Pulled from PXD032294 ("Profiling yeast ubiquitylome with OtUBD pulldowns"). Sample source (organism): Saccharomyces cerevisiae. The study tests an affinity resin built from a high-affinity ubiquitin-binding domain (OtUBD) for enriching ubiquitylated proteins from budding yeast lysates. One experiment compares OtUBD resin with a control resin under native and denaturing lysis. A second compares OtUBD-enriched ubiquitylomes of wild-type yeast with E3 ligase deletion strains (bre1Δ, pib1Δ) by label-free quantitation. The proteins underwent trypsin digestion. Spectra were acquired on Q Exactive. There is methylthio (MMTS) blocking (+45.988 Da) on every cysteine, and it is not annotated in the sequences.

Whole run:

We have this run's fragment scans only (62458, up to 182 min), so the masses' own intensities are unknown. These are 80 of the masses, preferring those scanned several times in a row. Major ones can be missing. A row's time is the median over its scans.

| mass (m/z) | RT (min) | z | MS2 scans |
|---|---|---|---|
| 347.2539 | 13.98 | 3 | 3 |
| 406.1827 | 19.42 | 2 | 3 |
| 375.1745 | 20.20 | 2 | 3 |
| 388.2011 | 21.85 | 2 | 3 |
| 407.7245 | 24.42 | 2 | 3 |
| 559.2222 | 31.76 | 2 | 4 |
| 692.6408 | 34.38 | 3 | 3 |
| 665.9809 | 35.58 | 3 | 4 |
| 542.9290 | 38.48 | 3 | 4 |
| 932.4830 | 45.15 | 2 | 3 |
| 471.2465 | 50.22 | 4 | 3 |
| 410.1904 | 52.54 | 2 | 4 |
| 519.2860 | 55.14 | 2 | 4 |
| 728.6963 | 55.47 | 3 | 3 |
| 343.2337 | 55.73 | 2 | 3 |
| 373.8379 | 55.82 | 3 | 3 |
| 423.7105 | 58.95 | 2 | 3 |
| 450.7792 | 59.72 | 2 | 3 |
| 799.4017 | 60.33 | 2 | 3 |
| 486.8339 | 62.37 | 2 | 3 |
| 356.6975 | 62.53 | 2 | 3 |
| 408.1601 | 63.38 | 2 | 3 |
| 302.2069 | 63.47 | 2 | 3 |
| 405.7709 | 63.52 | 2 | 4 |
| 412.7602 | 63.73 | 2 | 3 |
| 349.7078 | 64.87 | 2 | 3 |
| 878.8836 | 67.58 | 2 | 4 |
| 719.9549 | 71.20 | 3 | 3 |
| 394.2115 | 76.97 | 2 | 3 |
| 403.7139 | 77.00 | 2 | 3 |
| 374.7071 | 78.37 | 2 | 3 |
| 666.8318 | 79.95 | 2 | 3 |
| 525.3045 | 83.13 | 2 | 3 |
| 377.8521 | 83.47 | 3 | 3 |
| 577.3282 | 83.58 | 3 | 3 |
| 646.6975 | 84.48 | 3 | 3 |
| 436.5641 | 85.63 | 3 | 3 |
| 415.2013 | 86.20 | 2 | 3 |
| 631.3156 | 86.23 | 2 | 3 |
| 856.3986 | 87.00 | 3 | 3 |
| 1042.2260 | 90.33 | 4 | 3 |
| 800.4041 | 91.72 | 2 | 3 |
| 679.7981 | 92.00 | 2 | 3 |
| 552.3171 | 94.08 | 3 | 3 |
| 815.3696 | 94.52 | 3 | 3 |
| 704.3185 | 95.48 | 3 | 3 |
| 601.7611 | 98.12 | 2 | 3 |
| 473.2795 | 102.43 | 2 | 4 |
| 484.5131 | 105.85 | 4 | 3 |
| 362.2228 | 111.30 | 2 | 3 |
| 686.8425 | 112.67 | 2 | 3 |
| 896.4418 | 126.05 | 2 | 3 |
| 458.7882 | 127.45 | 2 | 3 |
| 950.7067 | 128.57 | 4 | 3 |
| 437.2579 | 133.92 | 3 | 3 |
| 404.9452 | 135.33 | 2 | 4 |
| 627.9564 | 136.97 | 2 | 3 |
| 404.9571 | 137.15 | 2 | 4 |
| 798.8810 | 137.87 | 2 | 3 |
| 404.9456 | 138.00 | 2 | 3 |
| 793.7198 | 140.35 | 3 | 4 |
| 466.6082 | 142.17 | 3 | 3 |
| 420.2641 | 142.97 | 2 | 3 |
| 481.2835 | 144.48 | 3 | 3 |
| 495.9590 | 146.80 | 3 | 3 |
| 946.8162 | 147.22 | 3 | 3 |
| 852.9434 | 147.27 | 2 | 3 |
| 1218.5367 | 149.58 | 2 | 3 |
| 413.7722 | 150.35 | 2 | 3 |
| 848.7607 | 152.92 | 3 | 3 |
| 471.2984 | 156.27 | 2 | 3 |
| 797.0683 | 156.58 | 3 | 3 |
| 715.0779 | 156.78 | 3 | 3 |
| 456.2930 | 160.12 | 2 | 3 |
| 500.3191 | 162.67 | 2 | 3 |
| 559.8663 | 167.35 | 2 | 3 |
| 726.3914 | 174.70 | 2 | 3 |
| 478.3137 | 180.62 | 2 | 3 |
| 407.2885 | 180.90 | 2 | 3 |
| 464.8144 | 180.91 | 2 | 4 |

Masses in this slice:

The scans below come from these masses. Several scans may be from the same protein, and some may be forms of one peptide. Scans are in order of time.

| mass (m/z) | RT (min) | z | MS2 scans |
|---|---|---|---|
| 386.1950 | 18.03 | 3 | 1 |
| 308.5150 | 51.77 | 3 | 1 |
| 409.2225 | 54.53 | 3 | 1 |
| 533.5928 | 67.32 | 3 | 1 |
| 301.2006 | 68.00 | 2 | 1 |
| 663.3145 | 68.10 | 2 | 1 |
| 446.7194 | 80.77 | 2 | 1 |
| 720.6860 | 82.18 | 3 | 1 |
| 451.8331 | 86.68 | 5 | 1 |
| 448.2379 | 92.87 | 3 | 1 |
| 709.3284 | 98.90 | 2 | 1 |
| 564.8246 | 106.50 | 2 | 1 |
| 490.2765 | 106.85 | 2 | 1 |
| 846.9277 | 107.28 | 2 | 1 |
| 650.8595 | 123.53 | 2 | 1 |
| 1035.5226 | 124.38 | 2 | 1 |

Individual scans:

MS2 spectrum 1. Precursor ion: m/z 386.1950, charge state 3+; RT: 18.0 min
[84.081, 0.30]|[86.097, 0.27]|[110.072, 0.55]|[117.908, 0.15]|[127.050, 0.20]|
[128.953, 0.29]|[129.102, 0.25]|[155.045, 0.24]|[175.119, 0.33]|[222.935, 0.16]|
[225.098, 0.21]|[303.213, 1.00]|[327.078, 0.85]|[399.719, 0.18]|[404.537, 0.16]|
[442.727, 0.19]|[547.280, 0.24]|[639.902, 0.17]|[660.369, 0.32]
Peptide: GNTSHIEDKR [99%]
Protein: Protein TEX1 (TEX1, P53851)
Peak assignments: K-17 immonium at 84.081, L/I immonium at 86.097, H immonium at 110.072, b2-17 at 155.045, y1 at 175.119, int(SH) at 225.098, y2 at 303.213, y7^2 at 442.727, y4 at 547.280, y5 at 660.369

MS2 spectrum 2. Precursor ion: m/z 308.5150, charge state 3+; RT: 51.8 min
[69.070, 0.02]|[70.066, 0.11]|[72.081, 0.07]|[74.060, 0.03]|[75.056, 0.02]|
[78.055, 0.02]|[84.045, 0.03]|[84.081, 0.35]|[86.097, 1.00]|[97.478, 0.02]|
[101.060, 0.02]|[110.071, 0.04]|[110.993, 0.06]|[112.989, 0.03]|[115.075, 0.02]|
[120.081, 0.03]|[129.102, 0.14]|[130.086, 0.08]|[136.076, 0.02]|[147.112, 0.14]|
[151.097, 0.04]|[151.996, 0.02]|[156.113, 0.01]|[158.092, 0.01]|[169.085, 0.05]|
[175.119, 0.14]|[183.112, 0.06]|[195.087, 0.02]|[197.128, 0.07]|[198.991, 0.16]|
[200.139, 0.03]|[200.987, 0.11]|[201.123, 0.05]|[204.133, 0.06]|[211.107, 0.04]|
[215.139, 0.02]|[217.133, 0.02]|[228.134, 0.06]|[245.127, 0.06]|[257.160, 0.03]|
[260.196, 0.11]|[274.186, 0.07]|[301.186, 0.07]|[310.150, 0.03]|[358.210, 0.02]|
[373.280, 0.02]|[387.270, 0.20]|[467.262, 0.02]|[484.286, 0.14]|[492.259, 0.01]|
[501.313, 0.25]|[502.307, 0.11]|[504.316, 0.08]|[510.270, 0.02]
Peptide: TAHLSIPGK [98%]
Protein: Pre-mRNA-splicing factor SNU114 (SNU114, P36048)
Peak assignments: P immonium at 70.066, y1^2 at 74.060, K-17 immonium at 84.081, L/I immonium at 86.097, H immonium at 110.071, y1-18 at 129.102, y1-17 at 130.086, y1 at 147.112, y3^2 at 151.097, int(LS-18) at 183.112, int(LS) at 201.123, y2 at 204.133, y3 at 301.186, b3 at 310.150, b5-18 at 492.259, b5 at 510.270

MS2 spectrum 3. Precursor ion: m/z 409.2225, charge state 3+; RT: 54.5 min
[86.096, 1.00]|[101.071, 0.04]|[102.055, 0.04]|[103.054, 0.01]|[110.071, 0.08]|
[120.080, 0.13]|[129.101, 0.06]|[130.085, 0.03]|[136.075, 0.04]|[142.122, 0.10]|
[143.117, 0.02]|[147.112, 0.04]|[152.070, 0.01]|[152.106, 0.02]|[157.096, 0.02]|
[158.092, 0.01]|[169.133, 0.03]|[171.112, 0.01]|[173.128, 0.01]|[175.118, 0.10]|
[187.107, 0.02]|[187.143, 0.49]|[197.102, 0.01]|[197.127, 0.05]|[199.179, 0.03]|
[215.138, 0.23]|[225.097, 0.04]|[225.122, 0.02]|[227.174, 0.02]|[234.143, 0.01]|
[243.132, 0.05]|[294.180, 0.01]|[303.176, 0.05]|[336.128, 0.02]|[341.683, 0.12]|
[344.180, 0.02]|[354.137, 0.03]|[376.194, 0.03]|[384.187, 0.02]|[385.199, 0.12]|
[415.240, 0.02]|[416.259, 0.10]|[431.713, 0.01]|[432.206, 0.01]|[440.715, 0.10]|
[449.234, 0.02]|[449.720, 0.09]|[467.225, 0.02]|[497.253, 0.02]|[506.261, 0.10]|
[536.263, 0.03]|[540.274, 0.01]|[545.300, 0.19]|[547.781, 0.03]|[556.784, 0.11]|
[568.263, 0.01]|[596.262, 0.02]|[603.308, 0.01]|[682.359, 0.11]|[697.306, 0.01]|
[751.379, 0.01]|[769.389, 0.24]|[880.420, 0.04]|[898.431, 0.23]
Peptide: ITLESHEIQR [99%]
Protein: Myo-inositol transporter 1 (ITR1, P30605)
Peak assignments: L/I immonium at 86.096, Q immonium at 101.071, E immonium at 102.055, H immonium at 110.071, y1-17 at 158.092, y1 at 175.118, a2 at 187.143, int(SH-28) at 197.102, b2-18 at 197.127, b2 at 215.138, int(SH) at 225.097, int(LE-18) at 225.122, int(LE) at 243.132, y2 at 303.176, int(ESH-18) at 336.128, y5^2 at 341.683, int(TLE) at 344.180, int(ESH) at 354.137, y6-18^2 at 376.194, y6^2 at 385.199, y3 at 416.259, y7-18^2 at 440.715, y7^2 at 449.720, int(LESH) at 467.225, y8-18^2 at 497.253, y8^2 at 506.261, y4 at 545.300, y9-18^2 at 547.781, y9^2 at 556.784, y5 at 682.359, y6-18 at 751.379, y6 at 769.389, y7-18 at 880.420, y7 at 898.431

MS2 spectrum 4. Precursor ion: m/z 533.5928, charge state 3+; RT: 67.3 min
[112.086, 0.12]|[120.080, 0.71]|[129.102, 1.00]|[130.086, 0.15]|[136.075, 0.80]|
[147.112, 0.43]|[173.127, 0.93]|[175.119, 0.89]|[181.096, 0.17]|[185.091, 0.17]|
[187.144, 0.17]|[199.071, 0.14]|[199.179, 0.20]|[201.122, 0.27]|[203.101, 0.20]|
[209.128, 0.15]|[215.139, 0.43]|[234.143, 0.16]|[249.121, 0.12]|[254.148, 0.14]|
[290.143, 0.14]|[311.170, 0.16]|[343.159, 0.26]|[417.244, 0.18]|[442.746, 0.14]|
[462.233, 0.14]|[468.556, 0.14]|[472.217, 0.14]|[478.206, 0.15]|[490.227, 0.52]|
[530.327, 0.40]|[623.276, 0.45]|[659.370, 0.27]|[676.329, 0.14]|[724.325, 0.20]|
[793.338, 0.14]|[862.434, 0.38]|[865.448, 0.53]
Peptide: RSYTDTSEEIIER [99%]
Protein: Myo-inositol transporter 1 (ITR1, P30605)
Peak assignments: R-17 immonium at 112.086, Y immonium at 136.075, y1 at 175.119, y3^2 at 209.128, y3 at 417.244, y4 at 530.327, b5 at 623.276, y5 at 659.370, b6 at 724.325, b7-18 at 793.338

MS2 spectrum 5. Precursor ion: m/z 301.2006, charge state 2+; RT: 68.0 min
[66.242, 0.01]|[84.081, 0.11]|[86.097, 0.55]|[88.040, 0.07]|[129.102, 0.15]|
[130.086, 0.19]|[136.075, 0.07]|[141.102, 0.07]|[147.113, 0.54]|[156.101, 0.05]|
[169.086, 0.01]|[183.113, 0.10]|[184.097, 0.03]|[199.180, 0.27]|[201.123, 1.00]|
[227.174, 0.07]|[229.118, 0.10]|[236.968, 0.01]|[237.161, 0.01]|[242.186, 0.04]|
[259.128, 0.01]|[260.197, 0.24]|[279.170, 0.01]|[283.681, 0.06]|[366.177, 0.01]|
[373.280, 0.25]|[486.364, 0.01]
Peptide: unassigned

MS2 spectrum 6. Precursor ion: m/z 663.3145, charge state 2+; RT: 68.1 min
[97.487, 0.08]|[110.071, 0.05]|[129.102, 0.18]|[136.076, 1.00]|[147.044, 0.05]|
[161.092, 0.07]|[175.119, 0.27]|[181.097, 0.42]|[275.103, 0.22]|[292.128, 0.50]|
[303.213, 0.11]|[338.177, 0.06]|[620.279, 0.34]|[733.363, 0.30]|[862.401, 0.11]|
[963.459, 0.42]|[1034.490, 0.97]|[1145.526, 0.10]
Peptide: YQATELGEQMR [99%]
Protein: Inositol hexakisphosphate and diphosphoinositol-pentakisphosphate kinase (VIP1, Q06685)
Peak assignments: Y immonium at 136.076, y1 at 175.119, b2-17 at 275.103, b2 at 292.128, y5 at 620.279, y6 at 733.363, y7 at 862.401, y8 at 963.459, y9 at 1034.490, y10-17 at 1145.526

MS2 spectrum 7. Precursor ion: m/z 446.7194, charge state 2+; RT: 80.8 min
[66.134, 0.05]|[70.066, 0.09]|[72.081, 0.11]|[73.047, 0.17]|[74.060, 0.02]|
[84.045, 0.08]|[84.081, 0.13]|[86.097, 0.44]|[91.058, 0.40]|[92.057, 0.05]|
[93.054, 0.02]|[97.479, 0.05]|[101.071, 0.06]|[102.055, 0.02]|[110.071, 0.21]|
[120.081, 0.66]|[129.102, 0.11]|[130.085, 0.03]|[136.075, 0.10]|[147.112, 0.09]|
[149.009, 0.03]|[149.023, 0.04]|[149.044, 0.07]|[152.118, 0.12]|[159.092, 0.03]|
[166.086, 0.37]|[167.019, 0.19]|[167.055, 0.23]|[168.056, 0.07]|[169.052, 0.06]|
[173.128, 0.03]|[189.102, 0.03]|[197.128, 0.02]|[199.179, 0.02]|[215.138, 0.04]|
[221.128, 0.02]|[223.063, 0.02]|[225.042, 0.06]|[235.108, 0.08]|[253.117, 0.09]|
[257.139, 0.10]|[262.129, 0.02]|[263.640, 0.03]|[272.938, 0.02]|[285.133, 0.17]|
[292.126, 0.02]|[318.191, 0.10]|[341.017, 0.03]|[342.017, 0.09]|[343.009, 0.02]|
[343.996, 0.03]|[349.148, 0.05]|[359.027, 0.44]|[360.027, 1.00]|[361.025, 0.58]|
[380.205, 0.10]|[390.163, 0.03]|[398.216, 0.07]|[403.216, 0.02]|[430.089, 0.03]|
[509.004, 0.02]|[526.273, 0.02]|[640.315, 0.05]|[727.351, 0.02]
Peptide: HFIQGGSF [95%]
Protein: Large ribosomal subunit protein uL30A (RPL7A, P05737) (or a close relative)
Peak assignments: Q-17 immonium at 84.045, L/I immonium at 86.097, Q immonium at 101.071, H immonium at 110.071, F immonium at 120.081, y1 at 166.086, y2-18 at 235.108, y2 at 253.117, a2 at 257.139, b4^2 at 263.640, b2 at 285.133, y3-18 at 292.126, y4-18 at 349.148, b3-18 at 380.205, b3 at 398.216, b4 at 526.273, b6 at 640.315, b7 at 727.351

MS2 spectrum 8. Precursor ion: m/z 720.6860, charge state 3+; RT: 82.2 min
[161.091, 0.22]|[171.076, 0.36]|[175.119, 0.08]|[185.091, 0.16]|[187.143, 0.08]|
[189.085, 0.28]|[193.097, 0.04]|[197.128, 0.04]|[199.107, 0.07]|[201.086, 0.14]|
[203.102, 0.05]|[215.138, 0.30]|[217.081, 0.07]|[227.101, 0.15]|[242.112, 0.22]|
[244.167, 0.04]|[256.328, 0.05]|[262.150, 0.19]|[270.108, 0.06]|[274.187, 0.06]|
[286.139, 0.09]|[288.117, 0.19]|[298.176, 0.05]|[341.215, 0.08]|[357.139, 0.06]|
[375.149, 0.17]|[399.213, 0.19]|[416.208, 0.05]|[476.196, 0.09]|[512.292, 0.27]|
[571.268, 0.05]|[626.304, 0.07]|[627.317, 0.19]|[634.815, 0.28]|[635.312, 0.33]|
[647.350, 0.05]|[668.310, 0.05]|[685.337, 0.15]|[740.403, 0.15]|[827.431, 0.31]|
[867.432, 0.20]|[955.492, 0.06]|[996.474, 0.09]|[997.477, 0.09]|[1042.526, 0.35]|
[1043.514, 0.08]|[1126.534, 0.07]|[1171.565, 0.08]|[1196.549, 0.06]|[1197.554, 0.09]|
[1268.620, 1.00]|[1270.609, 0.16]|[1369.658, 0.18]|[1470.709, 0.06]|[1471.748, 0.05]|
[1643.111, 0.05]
Peptide: TSADTLTTTPESQSLDLHSR [99%]
Protein: Nitrogen permease reactivator protein (NPR1, P22211)
Peak assignments: a2 at 161.091, b2-18 at 171.076, y1 at 175.119, int(TT-18) at 185.091, int(TL-28) at 187.143, b2 at 189.085, int(TL-18) at 197.128, int(TP) at 199.107, int(TT) at 203.102, int(TL) at 215.138, int(DT) at 217.081, int(PE) at 227.101, b3-18 at 242.112, y2 at 262.150, int(ADT-18) at 270.108, int(ADT) at 288.117, b4-18 at 357.139, b4 at 375.149, y3 at 399.213, b5 at 476.196, y4 at 512.292, b6-18 at 571.268, y11-17^2 at 626.304, y5 at 627.317, y11^2 at 634.815, y11^2 iso1 at 635.312, y12^2 at 685.337, y6 at 740.403, y7 at 827.431, y8 at 955.492, y9 at 1042.526, y10 at 1171.565, y11 at 1268.620, y12 at 1369.658, y13 at 1470.709

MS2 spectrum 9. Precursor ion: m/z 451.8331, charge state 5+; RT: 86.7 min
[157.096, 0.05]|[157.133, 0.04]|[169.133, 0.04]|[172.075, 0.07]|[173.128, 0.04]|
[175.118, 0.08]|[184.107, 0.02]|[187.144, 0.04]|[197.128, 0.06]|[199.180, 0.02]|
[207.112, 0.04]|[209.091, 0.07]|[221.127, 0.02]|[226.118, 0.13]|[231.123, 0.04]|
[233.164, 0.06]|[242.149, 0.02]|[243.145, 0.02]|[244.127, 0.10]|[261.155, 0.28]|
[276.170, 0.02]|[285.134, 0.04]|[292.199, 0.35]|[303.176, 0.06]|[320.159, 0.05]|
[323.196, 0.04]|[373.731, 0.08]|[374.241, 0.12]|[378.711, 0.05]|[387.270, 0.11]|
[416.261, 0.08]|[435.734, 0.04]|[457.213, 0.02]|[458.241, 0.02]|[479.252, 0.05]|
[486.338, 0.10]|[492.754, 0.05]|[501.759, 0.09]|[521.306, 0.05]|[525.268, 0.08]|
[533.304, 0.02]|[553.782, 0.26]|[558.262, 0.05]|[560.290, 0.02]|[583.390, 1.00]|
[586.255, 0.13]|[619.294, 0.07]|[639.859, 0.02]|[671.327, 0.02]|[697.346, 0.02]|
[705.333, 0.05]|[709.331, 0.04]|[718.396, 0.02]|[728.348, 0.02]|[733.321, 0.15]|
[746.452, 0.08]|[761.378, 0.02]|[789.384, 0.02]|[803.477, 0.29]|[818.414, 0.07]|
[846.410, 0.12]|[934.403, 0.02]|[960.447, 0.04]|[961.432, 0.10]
Peptide: FKHFIQGGSFGNREEFINK [99%]
Protein: Large ribosomal subunit protein uL30A (RPL7A, P05737) (or a close relative)
Peak assignments: y2-18 at 243.145, y2-17 at 244.127, y2 at 261.155, b2 at 276.170, y3 at 374.241, int(GNRE) at 457.213, b8^2 at 458.241, b9-18^2 at 492.754, b9^2 at 501.759, y4 at 521.306, y8^2 at 525.268, y9^2 at 553.782, b4 at 560.290, y6-18 at 761.378

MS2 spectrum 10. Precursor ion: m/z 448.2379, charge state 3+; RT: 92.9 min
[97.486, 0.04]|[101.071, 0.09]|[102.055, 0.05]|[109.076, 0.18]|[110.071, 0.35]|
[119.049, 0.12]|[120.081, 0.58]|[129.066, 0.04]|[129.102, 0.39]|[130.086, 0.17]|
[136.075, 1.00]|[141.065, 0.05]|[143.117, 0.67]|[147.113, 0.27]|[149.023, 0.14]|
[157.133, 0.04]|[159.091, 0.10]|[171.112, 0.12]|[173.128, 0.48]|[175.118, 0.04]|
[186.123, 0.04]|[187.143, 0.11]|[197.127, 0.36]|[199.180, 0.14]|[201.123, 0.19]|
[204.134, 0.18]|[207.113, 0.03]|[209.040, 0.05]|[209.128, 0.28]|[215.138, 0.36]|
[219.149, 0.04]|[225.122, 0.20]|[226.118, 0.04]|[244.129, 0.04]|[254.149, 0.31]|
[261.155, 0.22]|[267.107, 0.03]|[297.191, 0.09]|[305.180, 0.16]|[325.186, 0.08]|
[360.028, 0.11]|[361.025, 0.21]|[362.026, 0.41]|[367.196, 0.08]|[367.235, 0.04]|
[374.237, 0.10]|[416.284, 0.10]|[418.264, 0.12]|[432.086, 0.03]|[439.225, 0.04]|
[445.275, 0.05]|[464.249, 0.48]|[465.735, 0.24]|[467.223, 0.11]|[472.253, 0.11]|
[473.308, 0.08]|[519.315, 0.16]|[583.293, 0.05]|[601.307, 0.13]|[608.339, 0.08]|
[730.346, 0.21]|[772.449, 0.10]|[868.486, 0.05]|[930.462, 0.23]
Peptide: ELGISLEHPYGK [99%]
Protein: Pre-mRNA-splicing factor SNU114 (SNU114, P36048)
Peak assignments: a1 at 102.055, H immonium at 110.071, y1-18 at 129.102, y1-17 at 130.086, Y immonium at 136.075, y1 at 147.113, y2-18 at 186.123, y2 at 204.134, a2 at 215.138, b2-18 at 225.122, y3 at 367.196, y4 at 464.249, y8^2 at 465.735, int(SLEH) at 467.223, y5 at 601.307, y6 at 730.346, y8 at 930.462

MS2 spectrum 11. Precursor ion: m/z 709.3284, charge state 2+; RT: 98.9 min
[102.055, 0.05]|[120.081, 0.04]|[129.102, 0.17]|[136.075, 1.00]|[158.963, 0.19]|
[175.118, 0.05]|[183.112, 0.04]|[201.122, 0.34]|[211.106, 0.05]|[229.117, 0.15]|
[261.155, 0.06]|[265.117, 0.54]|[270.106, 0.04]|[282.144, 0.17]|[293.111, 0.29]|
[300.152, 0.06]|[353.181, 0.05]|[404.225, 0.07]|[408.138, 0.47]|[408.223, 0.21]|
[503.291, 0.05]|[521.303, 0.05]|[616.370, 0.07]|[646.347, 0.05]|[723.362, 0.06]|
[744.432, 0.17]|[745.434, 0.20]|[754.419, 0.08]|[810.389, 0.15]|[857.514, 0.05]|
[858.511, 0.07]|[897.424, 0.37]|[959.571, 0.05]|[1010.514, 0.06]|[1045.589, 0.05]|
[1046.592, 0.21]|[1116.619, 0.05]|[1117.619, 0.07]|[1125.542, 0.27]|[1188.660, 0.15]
Peptide: YEDLSSSDIFNK [99%]
Protein: Low affinity K(+) transporter 1 (KCH1, P47114)
Peak assignments: E immonium at 102.055, F immonium at 120.081, y1-18 at 129.102, Y immonium at 136.075, int(LS-18) at 183.112, int(LS) at 201.122, int(DL) at 229.117, y2 at 261.155, a2 at 265.117, b2 at 293.111, y6-18^2 at 353.181, b3 at 408.138, y3 at 408.223, y4-18 at 503.291, y4 at 521.303, y6 at 723.362, y7 at 810.389, y8 at 897.424, y9 at 1010.514, y10 at 1125.542

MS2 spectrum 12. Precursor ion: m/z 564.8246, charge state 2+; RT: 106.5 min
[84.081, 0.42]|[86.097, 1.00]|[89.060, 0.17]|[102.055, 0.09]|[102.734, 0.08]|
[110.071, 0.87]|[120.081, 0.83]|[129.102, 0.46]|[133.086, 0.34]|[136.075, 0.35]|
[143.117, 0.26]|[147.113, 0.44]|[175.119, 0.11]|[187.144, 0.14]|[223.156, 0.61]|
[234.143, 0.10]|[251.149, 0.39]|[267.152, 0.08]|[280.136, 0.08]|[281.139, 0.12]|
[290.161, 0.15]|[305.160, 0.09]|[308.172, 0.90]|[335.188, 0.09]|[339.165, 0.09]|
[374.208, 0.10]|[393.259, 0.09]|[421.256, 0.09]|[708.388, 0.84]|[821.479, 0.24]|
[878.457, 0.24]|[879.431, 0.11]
Peptide: GIHIPYLTSK [99%]
Protein: Myo-inositol transporter 1 (ITR1, P30605)
Peak assignments: K-17 immonium at 84.081, L/I immonium at 86.097, H immonium at 110.071, y1-18 at 129.102, Y immonium at 136.075, a2 at 143.117, y1 at 147.113, int(IH-28) at 223.156, y2 at 234.143, int(IH) at 251.149, b3-18 at 290.161, b3 at 308.172, y3 at 335.188, int(IPY) at 374.208, a4 at 393.259, b4 at 421.256, y6 at 708.388, y7 at 821.479

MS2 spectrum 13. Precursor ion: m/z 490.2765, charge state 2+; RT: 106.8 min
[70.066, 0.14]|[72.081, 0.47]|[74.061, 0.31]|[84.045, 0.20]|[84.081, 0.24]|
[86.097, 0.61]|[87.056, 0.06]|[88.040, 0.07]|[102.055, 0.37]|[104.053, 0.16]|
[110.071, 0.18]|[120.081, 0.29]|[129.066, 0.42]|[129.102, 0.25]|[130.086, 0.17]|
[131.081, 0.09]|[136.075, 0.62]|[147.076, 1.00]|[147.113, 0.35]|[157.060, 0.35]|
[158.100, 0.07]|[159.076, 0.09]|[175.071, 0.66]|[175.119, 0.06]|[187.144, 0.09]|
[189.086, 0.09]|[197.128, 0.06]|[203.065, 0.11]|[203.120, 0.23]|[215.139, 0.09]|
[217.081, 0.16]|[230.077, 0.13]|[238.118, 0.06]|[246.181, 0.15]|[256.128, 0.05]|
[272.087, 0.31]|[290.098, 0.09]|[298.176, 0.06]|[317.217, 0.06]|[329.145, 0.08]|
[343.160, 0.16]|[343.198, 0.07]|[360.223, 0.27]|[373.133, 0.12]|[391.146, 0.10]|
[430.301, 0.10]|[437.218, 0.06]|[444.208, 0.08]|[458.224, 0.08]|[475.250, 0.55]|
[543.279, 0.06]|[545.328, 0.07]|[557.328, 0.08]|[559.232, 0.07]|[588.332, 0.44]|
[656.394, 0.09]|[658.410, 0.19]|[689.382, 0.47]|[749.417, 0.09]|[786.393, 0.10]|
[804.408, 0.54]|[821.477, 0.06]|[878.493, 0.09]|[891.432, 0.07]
Peptide: TGYLDLGIK [99%]
Protein: 5'-deoxynucleotidase YBR242W (YBR242W, P38331)
Peak assignments: a1 at 74.061, K-17 immonium at 84.081, L/I immonium at 86.097, D immonium at 88.040, y1-18 at 129.102, y1-17 at 130.086, a2 at 131.081, Y immonium at 136.075, y1 at 147.113, b2 at 159.076, y3 at 317.217, y4 at 430.301, y5 at 545.328, y6 at 658.410, y7 at 821.477, y8 at 878.493

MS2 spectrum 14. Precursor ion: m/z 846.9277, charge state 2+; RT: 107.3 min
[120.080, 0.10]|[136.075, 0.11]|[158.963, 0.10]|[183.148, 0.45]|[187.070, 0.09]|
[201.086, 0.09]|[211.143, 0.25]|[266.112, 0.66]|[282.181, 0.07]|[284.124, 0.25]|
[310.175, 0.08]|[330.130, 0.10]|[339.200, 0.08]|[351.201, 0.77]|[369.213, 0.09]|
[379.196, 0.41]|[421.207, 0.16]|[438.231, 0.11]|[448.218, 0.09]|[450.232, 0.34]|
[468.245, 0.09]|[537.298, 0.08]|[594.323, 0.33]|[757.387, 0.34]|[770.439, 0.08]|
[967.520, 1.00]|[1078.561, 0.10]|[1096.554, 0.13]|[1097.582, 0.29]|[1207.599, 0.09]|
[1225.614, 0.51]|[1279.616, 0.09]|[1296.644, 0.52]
Peptide: EGPLAEEPIYGVQYK [99%]
Protein: Pre-mRNA-splicing factor SNU114 (SNU114, P36048)
Peak assignments: Y immonium at 136.075, int(PL-28) at 183.148, b2 at 187.070, int(AE) at 201.086, int(PL) at 211.143, b3-18 at 266.112, int(PLA) at 282.181, b3 at 284.124, y2 at 310.175, int(AEE) at 330.130, int(GPLA) at 339.200, b4-18 at 379.196, y3-17 at 421.207, y3 at 438.231, int(YGVQ) at 448.218, b5-18 at 450.232, b5 at 468.245, y4 at 537.298, y5 at 594.323, y6 at 757.387, y8 at 967.520, y9-18 at 1078.561, y9 at 1096.554, y10-18 at 1207.599, y10 at 1225.614, y11-17 at 1279.616, y11 at 1296.644

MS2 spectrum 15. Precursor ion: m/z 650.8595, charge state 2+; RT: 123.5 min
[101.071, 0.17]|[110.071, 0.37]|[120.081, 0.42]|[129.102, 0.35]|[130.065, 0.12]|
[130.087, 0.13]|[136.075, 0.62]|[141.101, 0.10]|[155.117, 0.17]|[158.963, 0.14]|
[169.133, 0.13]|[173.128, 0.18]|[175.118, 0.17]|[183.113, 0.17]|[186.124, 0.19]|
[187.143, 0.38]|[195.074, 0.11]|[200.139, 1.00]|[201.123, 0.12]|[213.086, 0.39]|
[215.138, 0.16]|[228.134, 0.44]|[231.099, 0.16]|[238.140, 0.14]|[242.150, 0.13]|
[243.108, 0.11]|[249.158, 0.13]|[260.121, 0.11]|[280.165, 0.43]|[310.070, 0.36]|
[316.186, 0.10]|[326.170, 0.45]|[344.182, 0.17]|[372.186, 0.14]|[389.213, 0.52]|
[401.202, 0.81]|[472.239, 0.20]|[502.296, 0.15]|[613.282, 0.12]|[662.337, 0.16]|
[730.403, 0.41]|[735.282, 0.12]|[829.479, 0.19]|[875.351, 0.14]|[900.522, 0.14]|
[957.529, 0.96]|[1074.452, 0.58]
Peptide: [+42.0106]-STIGAVDILNQK [99%]
Protein: Protein TEX1 (TEX1, P53851)
Peak assignments: Q immonium at 101.071, y1-18 at 129.102, y1-17 at 130.087, b2-18 at 213.086, int(GAV) at 228.134, b2 at 231.099, int(IGA) at 242.150, a3 at 316.186, b3-18 at 326.170, b3 at 344.182, y3-17 at 372.186, y3 at 389.213, b4 at 401.202, b5 at 472.239, y4 at 502.296, y6 at 730.403, y7 at 829.479, y8 at 900.522, y9 at 957.529

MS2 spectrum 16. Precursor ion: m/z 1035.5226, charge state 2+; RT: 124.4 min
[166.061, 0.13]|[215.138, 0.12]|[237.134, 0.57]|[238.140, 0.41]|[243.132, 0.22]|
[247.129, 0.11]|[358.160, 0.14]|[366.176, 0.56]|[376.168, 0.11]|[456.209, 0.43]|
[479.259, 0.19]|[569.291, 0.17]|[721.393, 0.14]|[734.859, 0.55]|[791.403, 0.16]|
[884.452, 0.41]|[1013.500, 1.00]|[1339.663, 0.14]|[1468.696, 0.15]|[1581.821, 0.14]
Peptide: VHELK[+114.0429]YEPTQEIIEDI [90%]
Protein: Myo-inositol transporter 1 (ITR1, P30605)
Peak assignments: int(EL-28) at 215.138, b2 at 237.134, int(EL) at 243.132, y2 at 247.129, y3-18 at 358.160, b3 at 366.176, y3 at 376.168, int(EPTQ) at 456.209, b4 at 479.259, int(PTQEI) at 569.291, b5 at 721.393, b11^2 at 734.859, b12^2 at 791.403, b6 at 884.452, b7 at 1013.500, b10 at 1339.663, b11 at 1468.696, b12 at 1581.821

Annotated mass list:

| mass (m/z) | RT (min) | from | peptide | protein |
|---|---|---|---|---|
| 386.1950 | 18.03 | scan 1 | GNTSHIEDKR | TEX1 |
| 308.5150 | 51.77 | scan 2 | TAHLSIPGK | SNU114 |
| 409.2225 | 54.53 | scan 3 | ITLESHEIQR | ITR1 |
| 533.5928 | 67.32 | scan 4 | RSYTDTSEEIIER | ITR1 |
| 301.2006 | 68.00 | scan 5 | unknown | - |
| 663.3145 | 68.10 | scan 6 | YQATELGEQMR | VIP1 |
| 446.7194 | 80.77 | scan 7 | HFIQGGSF | RPL7A (or a close relative) |
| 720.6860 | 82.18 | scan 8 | TSADTLTTTPESQSLDLHSR | NPR1 |
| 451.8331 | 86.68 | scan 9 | FKHFIQGGSFGNREEFINK | RPL7A (or a close relative) |
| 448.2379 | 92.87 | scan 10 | ELGISLEHPYGK | SNU114 |
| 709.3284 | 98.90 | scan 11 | YEDLSSSDIFNK | KCH1 |
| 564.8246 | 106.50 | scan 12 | GIHIPYLTSK | ITR1 |
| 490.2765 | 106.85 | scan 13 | TGYLDLGIK | YBR242W |
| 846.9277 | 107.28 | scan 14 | EGPLAEEPIYGVQYK | SNU114 |
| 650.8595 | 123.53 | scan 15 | [+42.0106]-STIGAVDILNQK | TEX1 |
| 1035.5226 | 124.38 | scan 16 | VHELK[+114.0429]YEPTQEIIEDI | ITR1 |

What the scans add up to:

- Scans 1 and 15: 2 peptides of Protein TEX1 (TEX1, P53851). These scans cover residues 2-13 and 35-44 of its 422 residues.
- Scans 2, 10 and 14: 3 peptides of Pre-mRNA-splicing factor SNU114 (SNU114, P36048). These scans cover residues 61-72, 453-461 and 805-819 of its 1008 residues.
- Scans 3, 4, 12 and 16: 4 peptides of Myo-inositol transporter 1 (ITR1, P30605). These scans cover residues 2-11, 42-51, 288-300 and 569-584 of its 584 residues.
- Scans 7 and 9: 2 peptides of Large ribosomal subunit protein uL30A (RPL7A, P05737). These scans cover residues 220-238 of its 244 residues. Each could also come from a close relative.